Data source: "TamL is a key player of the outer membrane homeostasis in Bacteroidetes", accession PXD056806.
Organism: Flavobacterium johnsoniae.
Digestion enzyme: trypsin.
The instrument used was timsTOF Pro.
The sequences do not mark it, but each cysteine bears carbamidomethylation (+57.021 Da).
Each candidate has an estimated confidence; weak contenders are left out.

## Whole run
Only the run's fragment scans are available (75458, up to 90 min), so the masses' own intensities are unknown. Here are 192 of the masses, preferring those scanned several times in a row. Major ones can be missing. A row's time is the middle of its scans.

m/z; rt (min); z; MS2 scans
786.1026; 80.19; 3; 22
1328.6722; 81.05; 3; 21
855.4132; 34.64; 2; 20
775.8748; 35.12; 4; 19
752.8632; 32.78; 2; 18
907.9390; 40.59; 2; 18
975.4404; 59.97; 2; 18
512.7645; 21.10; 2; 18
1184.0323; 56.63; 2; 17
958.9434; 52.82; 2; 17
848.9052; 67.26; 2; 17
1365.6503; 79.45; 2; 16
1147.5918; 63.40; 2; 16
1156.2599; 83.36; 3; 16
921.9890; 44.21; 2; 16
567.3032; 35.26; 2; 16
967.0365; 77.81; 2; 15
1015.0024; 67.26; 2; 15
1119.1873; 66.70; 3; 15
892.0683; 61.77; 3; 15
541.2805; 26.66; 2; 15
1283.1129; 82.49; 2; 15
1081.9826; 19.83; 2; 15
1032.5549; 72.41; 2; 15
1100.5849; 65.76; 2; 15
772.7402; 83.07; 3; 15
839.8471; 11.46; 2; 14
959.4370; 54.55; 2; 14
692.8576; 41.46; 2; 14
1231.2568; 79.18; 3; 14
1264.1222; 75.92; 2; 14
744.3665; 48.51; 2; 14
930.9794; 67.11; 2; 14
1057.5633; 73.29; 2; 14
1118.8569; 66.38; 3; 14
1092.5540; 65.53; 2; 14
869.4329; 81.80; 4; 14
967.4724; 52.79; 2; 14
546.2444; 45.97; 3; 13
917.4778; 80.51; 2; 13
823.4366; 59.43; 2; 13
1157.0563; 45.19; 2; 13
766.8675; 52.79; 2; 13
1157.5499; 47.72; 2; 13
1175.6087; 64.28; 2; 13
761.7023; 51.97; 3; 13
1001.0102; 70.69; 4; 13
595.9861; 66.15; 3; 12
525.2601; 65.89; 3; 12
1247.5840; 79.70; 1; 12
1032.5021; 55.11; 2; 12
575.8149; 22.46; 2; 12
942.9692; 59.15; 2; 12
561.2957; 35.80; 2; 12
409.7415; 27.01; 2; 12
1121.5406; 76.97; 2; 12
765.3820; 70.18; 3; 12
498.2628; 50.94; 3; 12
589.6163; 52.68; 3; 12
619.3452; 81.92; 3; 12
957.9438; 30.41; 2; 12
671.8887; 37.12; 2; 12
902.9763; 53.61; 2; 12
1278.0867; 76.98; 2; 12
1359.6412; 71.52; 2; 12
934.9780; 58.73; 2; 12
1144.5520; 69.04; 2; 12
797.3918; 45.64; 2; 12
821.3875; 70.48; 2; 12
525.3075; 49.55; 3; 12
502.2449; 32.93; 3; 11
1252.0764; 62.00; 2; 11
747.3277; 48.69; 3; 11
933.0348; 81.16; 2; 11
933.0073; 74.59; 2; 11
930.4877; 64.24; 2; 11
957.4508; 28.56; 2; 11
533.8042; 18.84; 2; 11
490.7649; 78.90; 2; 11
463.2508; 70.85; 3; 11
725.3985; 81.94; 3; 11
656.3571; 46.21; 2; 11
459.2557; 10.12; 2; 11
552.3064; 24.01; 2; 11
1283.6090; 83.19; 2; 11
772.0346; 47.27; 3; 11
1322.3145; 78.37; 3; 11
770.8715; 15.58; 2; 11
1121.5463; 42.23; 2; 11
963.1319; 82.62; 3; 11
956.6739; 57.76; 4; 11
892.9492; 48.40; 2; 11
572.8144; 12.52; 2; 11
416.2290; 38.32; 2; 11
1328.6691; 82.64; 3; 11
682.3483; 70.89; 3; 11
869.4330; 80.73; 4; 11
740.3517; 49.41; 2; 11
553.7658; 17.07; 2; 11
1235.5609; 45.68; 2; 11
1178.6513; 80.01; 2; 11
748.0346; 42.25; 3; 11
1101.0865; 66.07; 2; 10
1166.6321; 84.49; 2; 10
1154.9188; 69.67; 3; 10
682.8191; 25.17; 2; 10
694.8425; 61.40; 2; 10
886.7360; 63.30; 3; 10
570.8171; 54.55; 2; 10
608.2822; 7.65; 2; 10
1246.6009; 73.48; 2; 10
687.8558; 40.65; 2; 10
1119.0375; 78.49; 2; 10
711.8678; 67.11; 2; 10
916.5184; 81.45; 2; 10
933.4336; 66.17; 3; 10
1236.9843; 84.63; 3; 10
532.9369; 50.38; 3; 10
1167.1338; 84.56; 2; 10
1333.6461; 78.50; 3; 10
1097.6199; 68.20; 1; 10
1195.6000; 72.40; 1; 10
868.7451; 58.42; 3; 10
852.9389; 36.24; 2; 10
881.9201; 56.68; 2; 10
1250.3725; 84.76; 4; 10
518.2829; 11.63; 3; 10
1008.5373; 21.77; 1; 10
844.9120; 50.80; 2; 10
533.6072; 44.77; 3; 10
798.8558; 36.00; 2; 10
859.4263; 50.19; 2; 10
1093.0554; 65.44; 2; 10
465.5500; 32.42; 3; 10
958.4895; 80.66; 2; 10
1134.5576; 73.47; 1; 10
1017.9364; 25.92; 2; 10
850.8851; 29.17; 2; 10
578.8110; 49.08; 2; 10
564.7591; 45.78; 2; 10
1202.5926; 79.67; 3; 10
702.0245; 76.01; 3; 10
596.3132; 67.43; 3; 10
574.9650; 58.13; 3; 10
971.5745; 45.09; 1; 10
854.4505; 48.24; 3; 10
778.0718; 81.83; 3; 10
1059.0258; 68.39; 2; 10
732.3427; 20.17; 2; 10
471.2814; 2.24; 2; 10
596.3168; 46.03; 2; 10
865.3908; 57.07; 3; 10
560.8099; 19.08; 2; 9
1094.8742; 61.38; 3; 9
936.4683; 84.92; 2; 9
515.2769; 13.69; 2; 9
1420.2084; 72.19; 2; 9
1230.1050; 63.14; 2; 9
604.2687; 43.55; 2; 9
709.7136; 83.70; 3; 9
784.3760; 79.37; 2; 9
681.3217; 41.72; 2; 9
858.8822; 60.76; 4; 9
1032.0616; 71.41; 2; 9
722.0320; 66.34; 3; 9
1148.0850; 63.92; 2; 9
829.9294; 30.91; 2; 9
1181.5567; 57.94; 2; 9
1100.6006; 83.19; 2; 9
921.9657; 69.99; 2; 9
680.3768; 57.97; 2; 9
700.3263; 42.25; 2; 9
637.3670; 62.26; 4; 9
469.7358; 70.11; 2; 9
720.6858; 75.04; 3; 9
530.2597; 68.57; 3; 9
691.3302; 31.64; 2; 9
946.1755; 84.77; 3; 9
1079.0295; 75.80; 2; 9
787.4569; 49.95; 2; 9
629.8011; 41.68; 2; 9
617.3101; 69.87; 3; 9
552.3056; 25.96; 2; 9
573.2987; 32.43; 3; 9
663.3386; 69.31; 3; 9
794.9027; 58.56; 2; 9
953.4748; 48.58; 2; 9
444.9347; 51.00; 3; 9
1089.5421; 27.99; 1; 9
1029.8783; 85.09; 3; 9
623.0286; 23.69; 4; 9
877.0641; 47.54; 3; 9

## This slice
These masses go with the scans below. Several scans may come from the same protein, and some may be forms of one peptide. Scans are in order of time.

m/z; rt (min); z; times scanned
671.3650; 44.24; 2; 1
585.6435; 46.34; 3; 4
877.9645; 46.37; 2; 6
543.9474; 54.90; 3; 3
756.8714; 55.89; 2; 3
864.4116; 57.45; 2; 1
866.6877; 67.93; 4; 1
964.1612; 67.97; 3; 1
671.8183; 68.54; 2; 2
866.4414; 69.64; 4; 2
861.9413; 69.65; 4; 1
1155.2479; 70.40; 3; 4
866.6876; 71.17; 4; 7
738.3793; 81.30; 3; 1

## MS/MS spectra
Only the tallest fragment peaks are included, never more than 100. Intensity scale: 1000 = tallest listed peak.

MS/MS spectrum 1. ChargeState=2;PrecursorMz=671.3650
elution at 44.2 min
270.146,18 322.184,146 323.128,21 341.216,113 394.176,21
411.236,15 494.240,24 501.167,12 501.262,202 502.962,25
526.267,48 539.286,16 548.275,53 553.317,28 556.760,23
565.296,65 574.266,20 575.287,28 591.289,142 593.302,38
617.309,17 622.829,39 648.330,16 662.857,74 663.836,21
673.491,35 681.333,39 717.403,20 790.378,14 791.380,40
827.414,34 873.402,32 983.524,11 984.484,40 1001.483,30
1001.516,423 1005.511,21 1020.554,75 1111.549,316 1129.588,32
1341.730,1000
ID: VIQPNAKPGDFR (favoured, 75%) / anything else (outside chance, 25%)
Protein: TonB-linked outer membrane protein, SusC/RagA family (SAMN05444388_101374, A0A1M5GE35), if the peptide is right
Fragment matches: prec = 1341.730, y9 = 1001.516, y10-H2O = 1111.549, y9++ = 501.262, y2 = 322.184, y5 = 591.289, b3 = 341.216, b10 = 1020.554, prec-NH3++ = 662.857, y10++ = 565.296, y9-NH3 = 984.484, y10 = 1129.588, y4 = 494.240, y5-NH3 = 574.266, internal-PNAK = 411.236, y9-H2O = 983.524

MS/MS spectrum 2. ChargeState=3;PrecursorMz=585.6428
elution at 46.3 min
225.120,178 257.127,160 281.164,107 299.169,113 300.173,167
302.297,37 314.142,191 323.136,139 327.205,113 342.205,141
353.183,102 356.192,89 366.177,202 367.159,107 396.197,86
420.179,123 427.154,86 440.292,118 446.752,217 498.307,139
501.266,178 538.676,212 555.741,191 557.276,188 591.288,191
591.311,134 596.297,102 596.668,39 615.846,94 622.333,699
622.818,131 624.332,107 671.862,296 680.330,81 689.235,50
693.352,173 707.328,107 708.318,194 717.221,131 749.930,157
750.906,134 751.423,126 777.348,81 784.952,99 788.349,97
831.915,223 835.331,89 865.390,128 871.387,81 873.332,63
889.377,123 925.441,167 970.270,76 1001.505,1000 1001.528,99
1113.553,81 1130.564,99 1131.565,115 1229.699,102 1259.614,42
ID: NAAGVVIQ(deam)PNAKPGDFR (probable, 85%) / anything else (outside chance, 15%)
Protein: TonB-linked outer membrane protein, SusC/RagA family (SAMN05444388_101374, A0A1M5GE35)
Fragment matches: y9 = 1001.505, y11++ = 622.333, y12++ = 671.862, b4 = 314.142, y5 = 591.288, y10-NH3++ = 557.276, y9++ = 501.266, b3 = 257.127, internal-VIQ(deam) = 342.205, y10 13C = 1131.565, internal-AGVV = 327.205, y10 = 1130.564, y10-NH3 = 1113.553

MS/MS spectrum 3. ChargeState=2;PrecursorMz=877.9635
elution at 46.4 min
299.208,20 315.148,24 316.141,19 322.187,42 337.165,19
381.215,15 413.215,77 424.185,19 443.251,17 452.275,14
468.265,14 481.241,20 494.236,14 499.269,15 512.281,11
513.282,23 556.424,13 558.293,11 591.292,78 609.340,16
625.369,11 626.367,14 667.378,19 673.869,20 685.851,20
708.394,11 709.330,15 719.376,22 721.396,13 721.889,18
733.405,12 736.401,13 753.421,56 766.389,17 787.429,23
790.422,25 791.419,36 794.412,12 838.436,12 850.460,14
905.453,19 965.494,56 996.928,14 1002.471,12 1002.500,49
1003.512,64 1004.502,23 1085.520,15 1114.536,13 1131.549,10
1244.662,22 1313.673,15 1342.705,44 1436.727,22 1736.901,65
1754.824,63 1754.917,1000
ID: NAAGVVIQPN(deam)AKPGDFR (secure, 99%)
Protein: TonB-linked outer membrane protein, SusC/RagA family (SAMN05444388_101374, A0A1M5GE35)
Fragment matches: prec = 1754.917, y5 = 591.292, b5 = 413.215, b8 = 753.421, b10 = 965.494, y9 = 1002.500, y12 = 1342.705, y2 = 322.187, y7 = 790.422, b13-NH3 = 1244.662, y6 = 719.376, y8 = 905.453, y4 = 494.236, b8-NH3 = 736.401, y13++ = 721.396, b7 = 625.369, b6 = 512.281

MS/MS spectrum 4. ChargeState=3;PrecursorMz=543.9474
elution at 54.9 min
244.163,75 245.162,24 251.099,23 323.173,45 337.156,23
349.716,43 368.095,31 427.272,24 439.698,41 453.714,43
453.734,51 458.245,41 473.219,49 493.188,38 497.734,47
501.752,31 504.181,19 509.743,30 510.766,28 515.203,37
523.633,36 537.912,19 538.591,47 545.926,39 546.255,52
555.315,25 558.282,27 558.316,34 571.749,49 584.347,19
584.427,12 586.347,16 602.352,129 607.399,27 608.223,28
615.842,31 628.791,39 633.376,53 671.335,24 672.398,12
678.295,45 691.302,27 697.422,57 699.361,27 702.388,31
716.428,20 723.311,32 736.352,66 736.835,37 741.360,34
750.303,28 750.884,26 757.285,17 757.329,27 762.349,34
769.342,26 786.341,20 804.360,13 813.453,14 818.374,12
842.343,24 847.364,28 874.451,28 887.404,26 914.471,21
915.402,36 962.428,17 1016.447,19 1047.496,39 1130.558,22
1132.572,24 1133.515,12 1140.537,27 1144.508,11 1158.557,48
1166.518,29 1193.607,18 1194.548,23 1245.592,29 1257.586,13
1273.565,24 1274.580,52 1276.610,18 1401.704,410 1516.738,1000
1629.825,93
ID: IDGNDRD(-h2o)FLGTSLPK (uncertain, 40%) / anything else (uncertain, 60%)
Protein: TonB-linked outer membrane protein, SusC/RagA family (SAMN05444388_101374, A0A1M5GE35), if the peptide is right
Fragment matches: y14 = 1516.738, y13 = 1401.704, y6 = 602.352, prec = 1629.825, y2 = 244.163, y7-H2O = 697.422, b12-NH3++ = 628.791, b5 = 515.203, b8 = 915.402, y10++ = 558.316, b7-H2O = 750.303, a8 = 887.404, b12 = 1273.565, y6-H2O = 584.347

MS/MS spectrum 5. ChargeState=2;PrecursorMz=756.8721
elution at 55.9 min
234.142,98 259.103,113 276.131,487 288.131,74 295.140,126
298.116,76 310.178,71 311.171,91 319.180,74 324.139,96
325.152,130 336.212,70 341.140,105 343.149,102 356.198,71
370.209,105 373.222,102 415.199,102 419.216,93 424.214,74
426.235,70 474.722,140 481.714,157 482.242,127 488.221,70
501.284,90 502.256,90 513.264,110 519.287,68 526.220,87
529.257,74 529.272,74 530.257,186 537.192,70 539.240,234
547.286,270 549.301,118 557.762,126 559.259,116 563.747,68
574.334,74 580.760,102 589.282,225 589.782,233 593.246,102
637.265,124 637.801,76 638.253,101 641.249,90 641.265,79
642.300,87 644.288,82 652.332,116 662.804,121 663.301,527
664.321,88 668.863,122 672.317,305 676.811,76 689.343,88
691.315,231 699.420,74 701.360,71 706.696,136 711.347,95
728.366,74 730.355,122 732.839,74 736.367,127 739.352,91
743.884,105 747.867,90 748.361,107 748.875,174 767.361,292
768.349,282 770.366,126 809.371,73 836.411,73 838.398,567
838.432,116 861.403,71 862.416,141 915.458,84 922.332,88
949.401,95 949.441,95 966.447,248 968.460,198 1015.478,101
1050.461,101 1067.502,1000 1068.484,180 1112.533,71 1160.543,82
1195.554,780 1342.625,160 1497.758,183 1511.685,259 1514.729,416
ID: GIFQTQADIDNYK (secure, 99%)
Protein: TonB-linked outer membrane protein, SusC/RagA family (SAMN05444388_101374, A0A1M5GE35)
Fragment matches: y9 = 1067.502, y10 = 1195.554, y7 = 838.398, y11-NH3++ = 663.301, y6 = 767.361, b5 = 547.286, y8 = 966.447, y4 = 539.240, y10-H2O++ 13C = 589.782, y10-H2O++ = 589.282, b5-NH3 = 530.257, y11 = 1342.625, y8-H2O++ = 474.722, y11-H2O++ = 662.804, y5 = 652.332, prec-NH3++ = 748.361, y9-NH3 = 1050.461, y8-NH3 = 949.441, prec-H2O++ = 747.867, y3 = 424.214, b5-H2O = 529.272, y12++ = 728.366, y2 = 310.178, b8 = 861.403

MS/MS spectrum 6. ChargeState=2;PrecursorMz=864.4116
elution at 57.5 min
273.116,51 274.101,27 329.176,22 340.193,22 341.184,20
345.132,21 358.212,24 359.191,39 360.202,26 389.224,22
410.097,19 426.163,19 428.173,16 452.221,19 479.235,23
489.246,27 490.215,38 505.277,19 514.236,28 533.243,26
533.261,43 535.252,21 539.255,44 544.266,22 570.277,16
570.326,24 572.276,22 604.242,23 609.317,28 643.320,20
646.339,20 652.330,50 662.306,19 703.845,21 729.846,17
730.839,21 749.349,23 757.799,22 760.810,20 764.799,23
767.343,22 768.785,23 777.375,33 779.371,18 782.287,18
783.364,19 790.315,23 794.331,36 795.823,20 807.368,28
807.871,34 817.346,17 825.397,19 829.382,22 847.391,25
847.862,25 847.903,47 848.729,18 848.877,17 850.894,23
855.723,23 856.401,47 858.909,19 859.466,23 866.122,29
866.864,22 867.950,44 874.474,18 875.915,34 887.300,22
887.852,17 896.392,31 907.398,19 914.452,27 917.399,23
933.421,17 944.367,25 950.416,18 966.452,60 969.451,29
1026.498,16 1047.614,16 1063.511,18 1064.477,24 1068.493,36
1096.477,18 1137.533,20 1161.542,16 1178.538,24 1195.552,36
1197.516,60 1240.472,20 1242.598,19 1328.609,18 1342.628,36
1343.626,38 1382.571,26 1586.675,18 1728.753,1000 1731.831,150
Compared with scan 5, this peptide measures about 215.08 Da heavier. Shared peaks include that scan's y5, y6, y8, y10 and y11.
ID: TNGIFQTQADIDNYK (probable, 90%)
Protein: TonB-linked outer membrane protein, SusC/RagA family (SAMN05444388_101374, A0A1M5GE35)
Fragment matches: y8 = 966.452, b3 = 273.116, y5 = 652.330, y4 = 539.255, b5 = 533.261, y11 13C = 1343.626, y10 = 1195.552, y11 = 1342.628, y10-NH3 = 1178.538, y6-H2O = 749.349, y6 = 767.343, b6-H2O = 643.320, a5 = 505.277

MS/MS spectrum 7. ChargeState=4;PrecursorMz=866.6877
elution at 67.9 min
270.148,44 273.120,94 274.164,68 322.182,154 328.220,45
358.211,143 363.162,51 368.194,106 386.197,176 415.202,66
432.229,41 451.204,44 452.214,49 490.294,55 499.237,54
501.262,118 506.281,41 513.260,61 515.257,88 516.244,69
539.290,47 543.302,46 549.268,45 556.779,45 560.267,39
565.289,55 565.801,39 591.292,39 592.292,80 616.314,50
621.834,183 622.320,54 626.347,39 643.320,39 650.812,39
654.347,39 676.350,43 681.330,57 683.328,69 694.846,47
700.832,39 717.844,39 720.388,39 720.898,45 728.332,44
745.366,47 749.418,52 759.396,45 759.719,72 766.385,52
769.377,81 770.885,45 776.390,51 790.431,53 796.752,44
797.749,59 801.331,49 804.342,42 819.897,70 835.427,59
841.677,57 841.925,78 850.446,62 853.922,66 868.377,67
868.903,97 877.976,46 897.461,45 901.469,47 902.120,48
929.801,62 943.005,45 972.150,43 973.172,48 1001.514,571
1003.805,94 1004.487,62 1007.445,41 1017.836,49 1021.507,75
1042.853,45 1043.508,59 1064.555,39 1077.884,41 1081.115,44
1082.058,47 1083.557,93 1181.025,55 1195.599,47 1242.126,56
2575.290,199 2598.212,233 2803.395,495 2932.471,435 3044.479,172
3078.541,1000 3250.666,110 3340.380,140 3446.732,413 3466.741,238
Relative to scan 3, this peptide measures about 1708.81 Da heavier. The peaks in common include that scan's y2, y5 and y7.
ID: TNGIFQTQADIDNYKN(deam)AAGVVIQPNAKPGDFR (uncertain, 60%) / TNGIFQTQADIDN(deam)YKNAAGVVIQPNAKPGDFR (outside chance, 10%) / TNGIFQTQ(deam)ADIDNYKNAAGVVIQPNAKPGDFR (outside chance, 10%) / anything else (outside chance, 20%)
Protein: TonB-linked outer membrane protein, SusC/RagA family (SAMN05444388_101374, A0A1M5GE35), if the peptide is right
Fragment matches under the best match: y28 = 3078.541, y9 = 1001.514, y26 = 2803.395, y11++ = 621.834, b4 = 386.197, y2 = 322.182, a4 = 358.211, y9++ = 501.262, b4-H2O = 368.194, b3 = 273.120, y30+++ = 1083.557, b5-H2O = 515.257, b5-NH3 = 516.244, y10++ = 565.289, y7 = 790.431, y14++ = 749.418, y25+++ = 901.469, y17++ = 877.976, y10-NH3++ = 556.779, y13++ = 720.898, y22+++ = 796.752, internal-NGIF = 432.229, b6-H2O = 643.320, y29+++ = 1064.555, y5 = 591.292

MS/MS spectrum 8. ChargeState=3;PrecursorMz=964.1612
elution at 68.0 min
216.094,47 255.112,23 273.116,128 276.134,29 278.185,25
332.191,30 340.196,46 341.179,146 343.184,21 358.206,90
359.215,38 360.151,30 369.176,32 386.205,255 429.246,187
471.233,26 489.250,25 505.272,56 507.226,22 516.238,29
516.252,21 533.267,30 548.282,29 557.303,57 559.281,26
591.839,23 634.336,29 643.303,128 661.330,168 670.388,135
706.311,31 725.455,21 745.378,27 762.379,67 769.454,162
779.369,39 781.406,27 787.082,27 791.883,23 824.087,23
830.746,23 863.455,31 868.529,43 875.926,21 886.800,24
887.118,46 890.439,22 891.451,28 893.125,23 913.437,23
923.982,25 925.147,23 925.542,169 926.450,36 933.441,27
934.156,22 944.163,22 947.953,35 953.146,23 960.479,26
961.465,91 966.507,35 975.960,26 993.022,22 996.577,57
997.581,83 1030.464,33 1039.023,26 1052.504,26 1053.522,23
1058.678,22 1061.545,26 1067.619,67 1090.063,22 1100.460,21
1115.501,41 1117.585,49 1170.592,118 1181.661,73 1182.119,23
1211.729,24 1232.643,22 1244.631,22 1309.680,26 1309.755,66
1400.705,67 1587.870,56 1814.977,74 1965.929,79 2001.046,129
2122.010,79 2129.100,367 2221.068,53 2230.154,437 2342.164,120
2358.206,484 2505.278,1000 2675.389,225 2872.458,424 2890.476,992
Against scan 6, this peptide measures about 1162.65 Da heavier. The peaks in common include that scan's b3 and b5. Moved by the same mass: that scan's y5 to 1814.977 (y17 here), y8 to 2129.100 (y20 here), y10 to 2358.206 (y22 here), y11 to 2505.278 (y23 here).
ID: TNGIFQTQADIDNYKNAAGVVIQPNAK (secure, 99%)
Protein: TonB-linked outer membrane protein, SusC/RagA family (SAMN05444388_101374, A0A1M5GE35)
Fragment matches: y23 = 2505.278, prec = 2890.476, y22 = 2358.206, y21 = 2230.154, y20 = 2129.100, b4 = 386.205, y25 = 2675.389, y4 = 429.246, y9 = 925.542, b6 = 661.330, y7 = 769.454, y6 = 670.388, y19 = 2001.046, b3 = 273.116, y22-H2O++ = 1170.592, b9 = 961.465, a4 = 358.206, b20 = 2122.010, b18 = 1965.929, y17 = 1814.977, y12 = 1181.661, b7 = 762.379, y11 = 1067.619, y13 = 1309.755, y5 = 557.303, y10 = 996.577, b21 = 2221.068, b2 = 216.094, y8 = 868.529, b17++ = 947.953, b4-NH3 = 369.176, y3 = 332.191, b5 = 533.267, internal-FQ = 276.134, b20-H2O++ = 1052.504, y24++ = 1309.680, b3-H2O = 255.112, y23-NH3++ = 1244.631, b8 = 890.439, b5-NH3 = 516.252

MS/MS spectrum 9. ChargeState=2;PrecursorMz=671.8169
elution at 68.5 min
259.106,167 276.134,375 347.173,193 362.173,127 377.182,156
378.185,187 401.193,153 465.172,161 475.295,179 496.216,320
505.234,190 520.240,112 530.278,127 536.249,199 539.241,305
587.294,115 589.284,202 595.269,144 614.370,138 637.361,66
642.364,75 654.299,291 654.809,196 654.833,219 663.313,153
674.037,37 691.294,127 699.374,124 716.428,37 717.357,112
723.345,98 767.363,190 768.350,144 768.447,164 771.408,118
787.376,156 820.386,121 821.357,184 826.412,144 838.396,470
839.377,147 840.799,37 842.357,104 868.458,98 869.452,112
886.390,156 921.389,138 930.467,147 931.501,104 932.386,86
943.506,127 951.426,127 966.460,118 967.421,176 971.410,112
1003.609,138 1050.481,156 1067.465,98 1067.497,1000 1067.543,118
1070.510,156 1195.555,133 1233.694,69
Relative to scan 5, this peptide measures about 170.11 Da lighter. The peaks in common include that scan's y4, y6, y7, y8, y9 and y10. Shifted by that mass: that scan's b5 to 377.182 (b3 here), b8 to 691.294 (b6 here).
ID: FQTQADIDNYK (secure, 99%)
Protein: TonB-linked outer membrane protein, SusC/RagA family (SAMN05444388_101374, A0A1M5GE35)
Fragment matches: y9 = 1067.497, y7 = 838.396, b2 = 276.134, y4 = 539.241, y10-H2O++ = 589.284, b4 = 505.234, y6 = 767.363, y7-NH3 = 821.357, b2-NH3 = 259.106, b3 = 377.182, b7-NH3 = 787.376, y9-NH3 = 1050.481, prec-NH3++ = 663.313, y10 = 1195.555, b6 = 691.294, y7-H2O = 820.386, y8 = 966.460

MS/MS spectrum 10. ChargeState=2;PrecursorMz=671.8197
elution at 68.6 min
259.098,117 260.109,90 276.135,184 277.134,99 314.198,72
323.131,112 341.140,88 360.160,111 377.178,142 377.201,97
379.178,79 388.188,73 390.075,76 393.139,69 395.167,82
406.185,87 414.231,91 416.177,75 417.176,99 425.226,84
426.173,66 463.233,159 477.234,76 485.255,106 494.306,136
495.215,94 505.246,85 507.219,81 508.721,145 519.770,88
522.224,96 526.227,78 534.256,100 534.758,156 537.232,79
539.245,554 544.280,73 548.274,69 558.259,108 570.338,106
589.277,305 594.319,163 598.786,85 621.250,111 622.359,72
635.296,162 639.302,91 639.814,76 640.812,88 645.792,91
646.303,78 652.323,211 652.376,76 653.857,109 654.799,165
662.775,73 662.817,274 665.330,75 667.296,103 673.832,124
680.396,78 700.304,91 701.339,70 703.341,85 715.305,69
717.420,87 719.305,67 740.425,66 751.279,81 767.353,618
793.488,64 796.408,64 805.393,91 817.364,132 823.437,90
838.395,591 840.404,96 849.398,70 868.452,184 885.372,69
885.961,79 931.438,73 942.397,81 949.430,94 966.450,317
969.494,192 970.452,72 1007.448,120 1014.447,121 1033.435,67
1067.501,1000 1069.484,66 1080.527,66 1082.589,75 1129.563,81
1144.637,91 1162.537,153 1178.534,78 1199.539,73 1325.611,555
The same precursor as scan 9 and at about the same time. Shared peaks include that scan's b2, b3, b4, y4, y6, y7, y8 and y9.
ID: FQTQADIDNYK (secure, 99%)
Protein: TonB-linked outer membrane protein, SusC/RagA family (SAMN05444388_101374, A0A1M5GE35)
Fragment matches: y9 = 1067.501, y6 = 767.353, y7 = 838.395, y4 = 539.245, y8 = 966.450, y10-H2O++ = 589.277, prec-H2O++ = 662.817, y5 = 652.323, b2 = 276.135, y5-NH3 = 635.296, b3 = 377.178, b3-NH3 = 360.160, b5-H2O = 558.259, y9++ = 534.256, y4-NH3 = 522.224, y8-NH3 = 949.430, b4 = 505.246, b10-H2O = 1178.534, internal-TQAD = 416.177, internal-DNY = 393.139

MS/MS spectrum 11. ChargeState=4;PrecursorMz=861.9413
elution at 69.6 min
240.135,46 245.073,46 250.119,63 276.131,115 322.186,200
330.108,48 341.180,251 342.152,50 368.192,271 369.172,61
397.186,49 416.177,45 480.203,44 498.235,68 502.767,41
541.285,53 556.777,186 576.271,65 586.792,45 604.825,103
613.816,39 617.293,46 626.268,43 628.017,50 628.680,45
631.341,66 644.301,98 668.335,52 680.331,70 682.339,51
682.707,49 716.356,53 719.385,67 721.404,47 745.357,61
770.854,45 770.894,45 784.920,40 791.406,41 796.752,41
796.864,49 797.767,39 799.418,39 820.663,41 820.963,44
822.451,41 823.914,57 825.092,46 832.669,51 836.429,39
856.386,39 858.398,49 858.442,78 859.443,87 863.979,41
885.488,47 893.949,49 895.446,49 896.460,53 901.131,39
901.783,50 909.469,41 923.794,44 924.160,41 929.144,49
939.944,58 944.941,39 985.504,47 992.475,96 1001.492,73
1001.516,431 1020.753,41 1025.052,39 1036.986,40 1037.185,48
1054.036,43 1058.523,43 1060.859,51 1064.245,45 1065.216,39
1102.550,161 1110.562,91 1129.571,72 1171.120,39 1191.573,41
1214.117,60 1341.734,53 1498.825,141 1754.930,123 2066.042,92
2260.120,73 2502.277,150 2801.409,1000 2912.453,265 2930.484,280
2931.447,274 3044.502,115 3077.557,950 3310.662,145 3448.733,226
ID: T(-h2o)NGIFQTQADIDNYKNAAGVVIQPNAKPGDFR (outside chance, 30%) / anything else (favoured, 70%)
Protein: TonB-linked outer membrane protein, SusC/RagA family (SAMN05444388_101374, A0A1M5GE35), if the peptide is right
Fragment matches: y28 = 3077.557, y9 = 1001.516, y27 = 2930.484, b4 = 368.192, y27-H2O = 2912.453, y2 = 322.186, y10-NH3++ = 556.777, y23 = 2502.277, y24+++ = 858.442, y10 = 1129.571, b5-NH3 = 498.235, y6 = 719.385, b23-NH3++ = 1214.117, y12 = 1341.734, y18+++ = 628.017, internal-TQAD = 416.177, y15++ = 784.920, y25+++ = 901.131

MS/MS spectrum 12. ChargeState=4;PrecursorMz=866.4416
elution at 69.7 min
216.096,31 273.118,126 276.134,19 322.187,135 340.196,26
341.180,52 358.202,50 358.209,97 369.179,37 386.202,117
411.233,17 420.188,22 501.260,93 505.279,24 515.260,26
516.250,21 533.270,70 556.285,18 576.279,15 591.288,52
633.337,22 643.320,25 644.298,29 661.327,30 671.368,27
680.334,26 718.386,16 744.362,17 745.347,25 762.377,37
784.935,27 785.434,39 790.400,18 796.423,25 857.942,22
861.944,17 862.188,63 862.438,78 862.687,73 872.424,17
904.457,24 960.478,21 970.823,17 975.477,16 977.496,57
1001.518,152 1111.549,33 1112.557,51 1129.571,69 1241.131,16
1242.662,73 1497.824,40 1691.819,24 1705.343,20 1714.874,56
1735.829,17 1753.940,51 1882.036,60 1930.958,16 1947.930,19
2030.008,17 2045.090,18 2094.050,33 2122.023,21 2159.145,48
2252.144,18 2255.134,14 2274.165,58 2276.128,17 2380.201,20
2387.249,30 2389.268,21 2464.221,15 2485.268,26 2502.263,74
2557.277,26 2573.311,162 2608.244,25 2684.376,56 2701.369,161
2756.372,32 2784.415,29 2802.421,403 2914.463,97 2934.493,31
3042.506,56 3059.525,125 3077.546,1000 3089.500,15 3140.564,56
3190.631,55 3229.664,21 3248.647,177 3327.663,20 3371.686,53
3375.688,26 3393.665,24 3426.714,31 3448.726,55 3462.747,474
Compared with scan 8, this peptide measures about 572.28 Da heavier. Shared peaks include that scan's b2, b3, b4, b5, b6, b7 and b20. Moved by the same mass: scan 8's y3 to 904.457 (y8 here), y4 to 1001.518 (y9 here), y5 to 1129.571 (y10 here), y6 to 1242.662 (y11 here), y9 to 1497.824 (y14 here).
ID: TNGIFQTQADIDNYKNAAGVVIQPNAKPGDFR (secure, 99%)
Protein: TonB-linked outer membrane protein, SusC/RagA family (SAMN05444388_101374, A0A1M5GE35)
Fragment matches: y28 = 3077.546, prec = 3462.747, y26 = 2802.421, y24 = 2573.311, y25 = 2701.369, y9 = 1001.518, y2 = 322.187, b3 = 273.118, y28-H2O = 3059.525, b4 = 386.202, a4 = 358.209, y9++ = 501.260, prec-NH3++++ 13C = 862.438, y23 = 2502.263, prec-NH3++++ 13C2 = 862.687, y11 = 1242.662, b5 = 533.270, y10 = 1129.571, prec-NH3++++ = 862.188, y18 = 1882.036, y21 = 2274.165, y27+++ = 977.496, y25-NH3 = 2684.376, y29 = 3190.631, y5 = 591.288, y17 = 1753.940, y10-NH3 = 1112.557, y20 = 2159.145, y14 = 1497.824, y15++ 13C = 785.434, b7 = 762.377, b4-NH3 = 369.179, y10-H2O = 1111.549, b2 = 216.096, y22 = 2387.249, b6 = 661.327, b6-NH3 = 644.298, y26-H2O = 2784.415, y15++ = 784.935, y12++ = 671.368, b5-H2O = 515.260, y23-NH3 = 2485.268, b7-NH3 = 745.347, y22+++ = 796.423, b6-H2O = 643.320, y8 = 904.457, a5 = 505.279, b15-H2O = 1691.819, y3-NH3 = 420.188, a6 = 633.337, y30-H2O = 3229.664, b5-NH3 = 516.250, b20 = 2122.023, internal-FQ = 276.134, b18-H2O = 1947.930, y10-H2O++ = 556.285, y19 = 2045.090, internal-PNAK = 411.233, b8-H2O = 872.424, prec-H2O++++ = 861.944, b7-H2O = 744.362

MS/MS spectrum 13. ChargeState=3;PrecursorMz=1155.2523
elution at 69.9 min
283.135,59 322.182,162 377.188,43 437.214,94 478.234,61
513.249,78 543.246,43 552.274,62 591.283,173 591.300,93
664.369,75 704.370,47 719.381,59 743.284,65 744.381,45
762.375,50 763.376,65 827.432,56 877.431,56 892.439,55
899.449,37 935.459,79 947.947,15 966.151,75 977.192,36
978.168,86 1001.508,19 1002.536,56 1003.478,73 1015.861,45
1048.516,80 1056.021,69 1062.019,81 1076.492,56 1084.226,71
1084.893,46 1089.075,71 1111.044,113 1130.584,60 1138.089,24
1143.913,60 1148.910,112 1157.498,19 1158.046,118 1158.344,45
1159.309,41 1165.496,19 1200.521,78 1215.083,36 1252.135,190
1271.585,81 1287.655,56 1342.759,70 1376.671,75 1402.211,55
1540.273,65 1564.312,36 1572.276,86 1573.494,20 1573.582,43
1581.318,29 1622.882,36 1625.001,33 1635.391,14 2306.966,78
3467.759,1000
Compared with scan 12, the neutral mass is about 1.00 Da heavier. Recurring here: scan 12's b7, y2, y5 and y9.
ID: TNGIFQTQADIDNYKNAAGVVIQ(deam)PNAKPGDFR (favoured, 70%) / anything else (outside chance, 30%)
Protein: TonB-linked outer membrane protein, SusC/RagA family (SAMN05444388_101374, A0A1M5GE35), if the peptide is right
Fragment matches: y23++ = 1252.135, y5 = 591.283, y2 = 322.182, b21++ = 1111.044, y3 = 437.214, b19-NH3++ = 1003.478, y6 = 719.381, b10 = 1076.492, y24++ = 1287.655, y26++ = 1402.211, b7 = 762.375, b7-H2O = 744.381, y16-H2O = 1622.882, y21++ = 1138.089, y9 = 1001.508, b17++ = 947.947

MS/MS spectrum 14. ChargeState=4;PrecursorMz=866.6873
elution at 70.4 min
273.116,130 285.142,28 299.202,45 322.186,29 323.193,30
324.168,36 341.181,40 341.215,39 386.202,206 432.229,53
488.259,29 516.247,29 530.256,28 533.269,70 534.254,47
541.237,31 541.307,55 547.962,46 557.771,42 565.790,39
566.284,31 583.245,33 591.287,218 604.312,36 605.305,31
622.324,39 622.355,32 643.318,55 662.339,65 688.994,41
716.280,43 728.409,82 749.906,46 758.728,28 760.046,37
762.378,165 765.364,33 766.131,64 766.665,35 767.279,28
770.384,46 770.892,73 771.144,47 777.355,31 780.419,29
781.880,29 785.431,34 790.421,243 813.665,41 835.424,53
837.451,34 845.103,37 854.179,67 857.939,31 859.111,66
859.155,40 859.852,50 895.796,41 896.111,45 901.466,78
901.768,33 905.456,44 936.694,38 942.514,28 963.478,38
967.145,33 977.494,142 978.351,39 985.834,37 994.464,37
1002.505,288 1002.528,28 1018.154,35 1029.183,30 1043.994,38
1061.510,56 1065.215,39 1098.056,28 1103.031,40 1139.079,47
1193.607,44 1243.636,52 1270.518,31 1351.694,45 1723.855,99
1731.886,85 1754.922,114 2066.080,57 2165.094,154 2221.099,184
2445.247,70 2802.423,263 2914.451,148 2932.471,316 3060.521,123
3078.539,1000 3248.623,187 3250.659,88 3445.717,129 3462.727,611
Against scan 12, this peptide measures about 0.98 Da heavier. The peaks in common include scan 12's b3, b4, b5, b7, y2 and y5. Shifted by that mass, divided by the ion's charge: scan 12's y8 to 905.456, y9 to 1002.505, y11 to 1243.636, y15++ to 785.431, y17 to 1754.922.
ID: TNGIFQTQADIDNYKNAAGVVIQPN(deam)AKPGDFR (secure, 98%)
Protein: TonB-linked outer membrane protein, SusC/RagA family (SAMN05444388_101374, A0A1M5GE35)
Fragment matches: y28 = 3078.539, y9 = 1002.505, y7 = 790.421, y5 = 591.287, b4 = 386.202, y30 = 3248.623, b21 = 2221.099, b7 = 762.378, y27-NH3 = 2914.451, b3 = 273.116, y28-H2O = 3060.521, y17 = 1754.922, y25+++ = 901.466, b5 = 533.269, b23-NH3 = 2445.247, b20++ = 1061.510, b6-H2O = 643.318, y11 = 1243.636, y14++ = 749.906, y25++ = 1351.694, y8 = 905.456, y10++ = 565.790, y11++ = 622.324, y15++ = 785.431, y2 = 322.186, b5-NH3 = 516.247

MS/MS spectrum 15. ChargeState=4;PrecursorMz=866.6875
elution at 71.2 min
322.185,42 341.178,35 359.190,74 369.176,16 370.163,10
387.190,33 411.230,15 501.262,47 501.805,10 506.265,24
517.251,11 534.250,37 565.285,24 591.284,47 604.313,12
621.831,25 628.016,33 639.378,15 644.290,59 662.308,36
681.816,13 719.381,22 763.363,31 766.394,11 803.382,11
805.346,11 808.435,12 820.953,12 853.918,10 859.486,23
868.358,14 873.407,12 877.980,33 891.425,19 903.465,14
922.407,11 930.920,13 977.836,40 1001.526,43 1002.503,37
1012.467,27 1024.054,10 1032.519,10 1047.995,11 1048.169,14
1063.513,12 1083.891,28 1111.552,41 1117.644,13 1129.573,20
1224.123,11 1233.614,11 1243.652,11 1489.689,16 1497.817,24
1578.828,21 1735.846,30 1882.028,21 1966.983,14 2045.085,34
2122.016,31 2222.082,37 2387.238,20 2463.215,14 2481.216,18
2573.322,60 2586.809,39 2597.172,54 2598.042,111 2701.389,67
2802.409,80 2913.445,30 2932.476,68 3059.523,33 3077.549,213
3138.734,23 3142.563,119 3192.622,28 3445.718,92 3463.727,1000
Relative to scan 12, this peptide measures about 0.98 Da heavier. The peaks in common include scan 12's y14, y18, y19, y22, y24, y25, y26 and y28. Shifted by that mass: that scan's b4 to 387.190, b5 to 534.250, b6 to 662.308, b7 to 763.363.
ID: TN(deam)GIFQTQADIDNYKNAAGVVIQPNAKPGDFR (probable, 95%)
Protein: TonB-linked outer membrane protein, SusC/RagA family (SAMN05444388_101374, A0A1M5GE35)
Fragment matches: prec = 3463.727, y28 = 3077.549, b30 = 3142.563, y26 = 2802.409, a4 = 359.190, y25 = 2701.389, y24 = 2573.322, y5 = 591.284, y9++ = 501.262, y9 = 1001.526, y2 = 322.185, b21++ = 1111.552, b21 = 2222.082, b5 = 534.250, b6 = 662.308, y19 = 2045.085, b4 = 387.190, y28-H2O = 3059.523, y18+++ = 628.016, b7 = 763.363, y27-NH3 = 2913.445, b19++ = 1012.467, y11++ = 621.831, y14 = 1497.817, y10++ = 565.285, y6 = 719.381, y18 = 1882.028, y22 = 2387.238, y10 = 1129.573, b8 = 891.425, b4-H2O = 369.176, b23 = 2463.215, b30+++ = 1048.169, b8-H2O = 873.407, b4-NH3 = 370.163

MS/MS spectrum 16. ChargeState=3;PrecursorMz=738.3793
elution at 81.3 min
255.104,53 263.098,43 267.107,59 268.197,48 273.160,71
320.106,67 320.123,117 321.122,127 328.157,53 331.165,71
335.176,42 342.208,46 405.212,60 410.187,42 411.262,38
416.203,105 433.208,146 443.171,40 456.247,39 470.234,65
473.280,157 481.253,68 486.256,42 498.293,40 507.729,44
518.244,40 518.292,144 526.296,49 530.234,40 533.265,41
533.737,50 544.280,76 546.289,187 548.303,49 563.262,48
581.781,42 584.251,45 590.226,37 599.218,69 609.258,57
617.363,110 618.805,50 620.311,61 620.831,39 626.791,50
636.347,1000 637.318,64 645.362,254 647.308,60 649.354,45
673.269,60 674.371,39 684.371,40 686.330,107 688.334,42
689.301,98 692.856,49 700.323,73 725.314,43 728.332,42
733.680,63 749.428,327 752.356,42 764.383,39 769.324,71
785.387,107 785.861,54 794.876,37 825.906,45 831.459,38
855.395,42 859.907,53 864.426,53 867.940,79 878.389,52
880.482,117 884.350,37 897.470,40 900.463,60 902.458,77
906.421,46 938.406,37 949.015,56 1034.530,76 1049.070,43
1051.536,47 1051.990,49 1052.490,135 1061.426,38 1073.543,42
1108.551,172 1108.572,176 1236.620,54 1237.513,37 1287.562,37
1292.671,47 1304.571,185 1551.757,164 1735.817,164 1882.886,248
ID: GFDLLVFGQGAGGNMIYQGLR (secure, 99%)
Protein: TonB-linked outer membrane protein, SusC/RagA family (SAMN05444388_101374, A0A1M5GE35)
Fragment matches: y5 = 636.347, y6 = 749.428, b6 = 645.362, b5 = 546.289, y10 = 1108.551, y15-NH3 = 1551.757, y4 = 473.280, b4 = 433.208, y7 = 880.482, b3 = 320.123, a6 = 617.363, b10 = 1034.530, a4 = 405.212, y12 = 1236.620, y12++ = 618.805, y9 = 1051.536, y16-NH3++ = 825.906, y11-NH3++ = 581.781
Another precursor seems to contribute: LGYFFSDHYSVTIGVDHMK (3+), giving y6 = 686.330, y8 = 900.463, y15 = 1735.817, y16 = 1882.886

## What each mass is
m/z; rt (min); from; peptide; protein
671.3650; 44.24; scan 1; VIQPNAKPGDFR (uncertain); TonB-linked outer membrane protein, SusC/RagA family (A0A1M5GE35), if the peptide is right
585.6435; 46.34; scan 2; NAAGVVIQ(deam)PNAKPGDFR; TonB-linked outer membrane protein, SusC/RagA family (A0A1M5GE35)
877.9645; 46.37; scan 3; NAAGVVIQPN(deam)AKPGDFR; TonB-linked outer membrane protein, SusC/RagA family (A0A1M5GE35)
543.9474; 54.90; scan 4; IDGNDRD(-h2o)FLGTSLPK (only a guess); TonB-linked outer membrane protein, SusC/RagA family (A0A1M5GE35), if the peptide is right
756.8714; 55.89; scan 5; GIFQTQADIDNYK; TonB-linked outer membrane protein, SusC/RagA family (A0A1M5GE35)
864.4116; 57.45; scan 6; TNGIFQTQADIDNYK; TonB-linked outer membrane protein, SusC/RagA family (A0A1M5GE35)
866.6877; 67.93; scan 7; TNGIFQTQADIDNYKN(deam)AAGVVIQPNAKPGDFR (uncertain); TonB-linked outer membrane protein, SusC/RagA family (A0A1M5GE35), if the peptide is right
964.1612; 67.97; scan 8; TNGIFQTQADIDNYKNAAGVVIQPNAK; TonB-linked outer membrane protein, SusC/RagA family (A0A1M5GE35)
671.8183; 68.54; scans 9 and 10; FQTQADIDNYK; TonB-linked outer membrane protein, SusC/RagA family (A0A1M5GE35)
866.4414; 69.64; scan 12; TNGIFQTQADIDNYKNAAGVVIQPNAKPGDFR; TonB-linked outer membrane protein, SusC/RagA family (A0A1M5GE35)
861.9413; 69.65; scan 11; T(-h2o)NGIFQTQADIDNYKNAAGVVIQPNAKPGDFR (only a guess); TonB-linked outer membrane protein, SusC/RagA family (A0A1M5GE35), if the peptide is right
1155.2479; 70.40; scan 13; TNGIFQTQADIDNYKNAAGVVIQ(deam)PNAKPGDFR (uncertain); TonB-linked outer membrane protein, SusC/RagA family (A0A1M5GE35), if the peptide is right
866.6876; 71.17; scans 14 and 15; TNGIFQTQADIDNYKNAAGVVIQPN(deam)AKPGDFR; TonB-linked outer membrane protein, SusC/RagA family (A0A1M5GE35)
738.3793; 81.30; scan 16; GFDLLVFGQGAGGNMIYQGLR; TonB-linked outer membrane protein, SusC/RagA family (A0A1M5GE35)

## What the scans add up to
- Scans 2, 3, 5, 6, 8, 9, 10, 12, 14, 15 and 16: 7 peptides of TonB-linked outer membrane protein, SusC/RagA family (SAMN05444388_101374, A0A1M5GE35). These scans cover residues 830-861 and 898-918 of its 1049 residues. Scans 1, 4, 7, 11 and 13 may belong here too.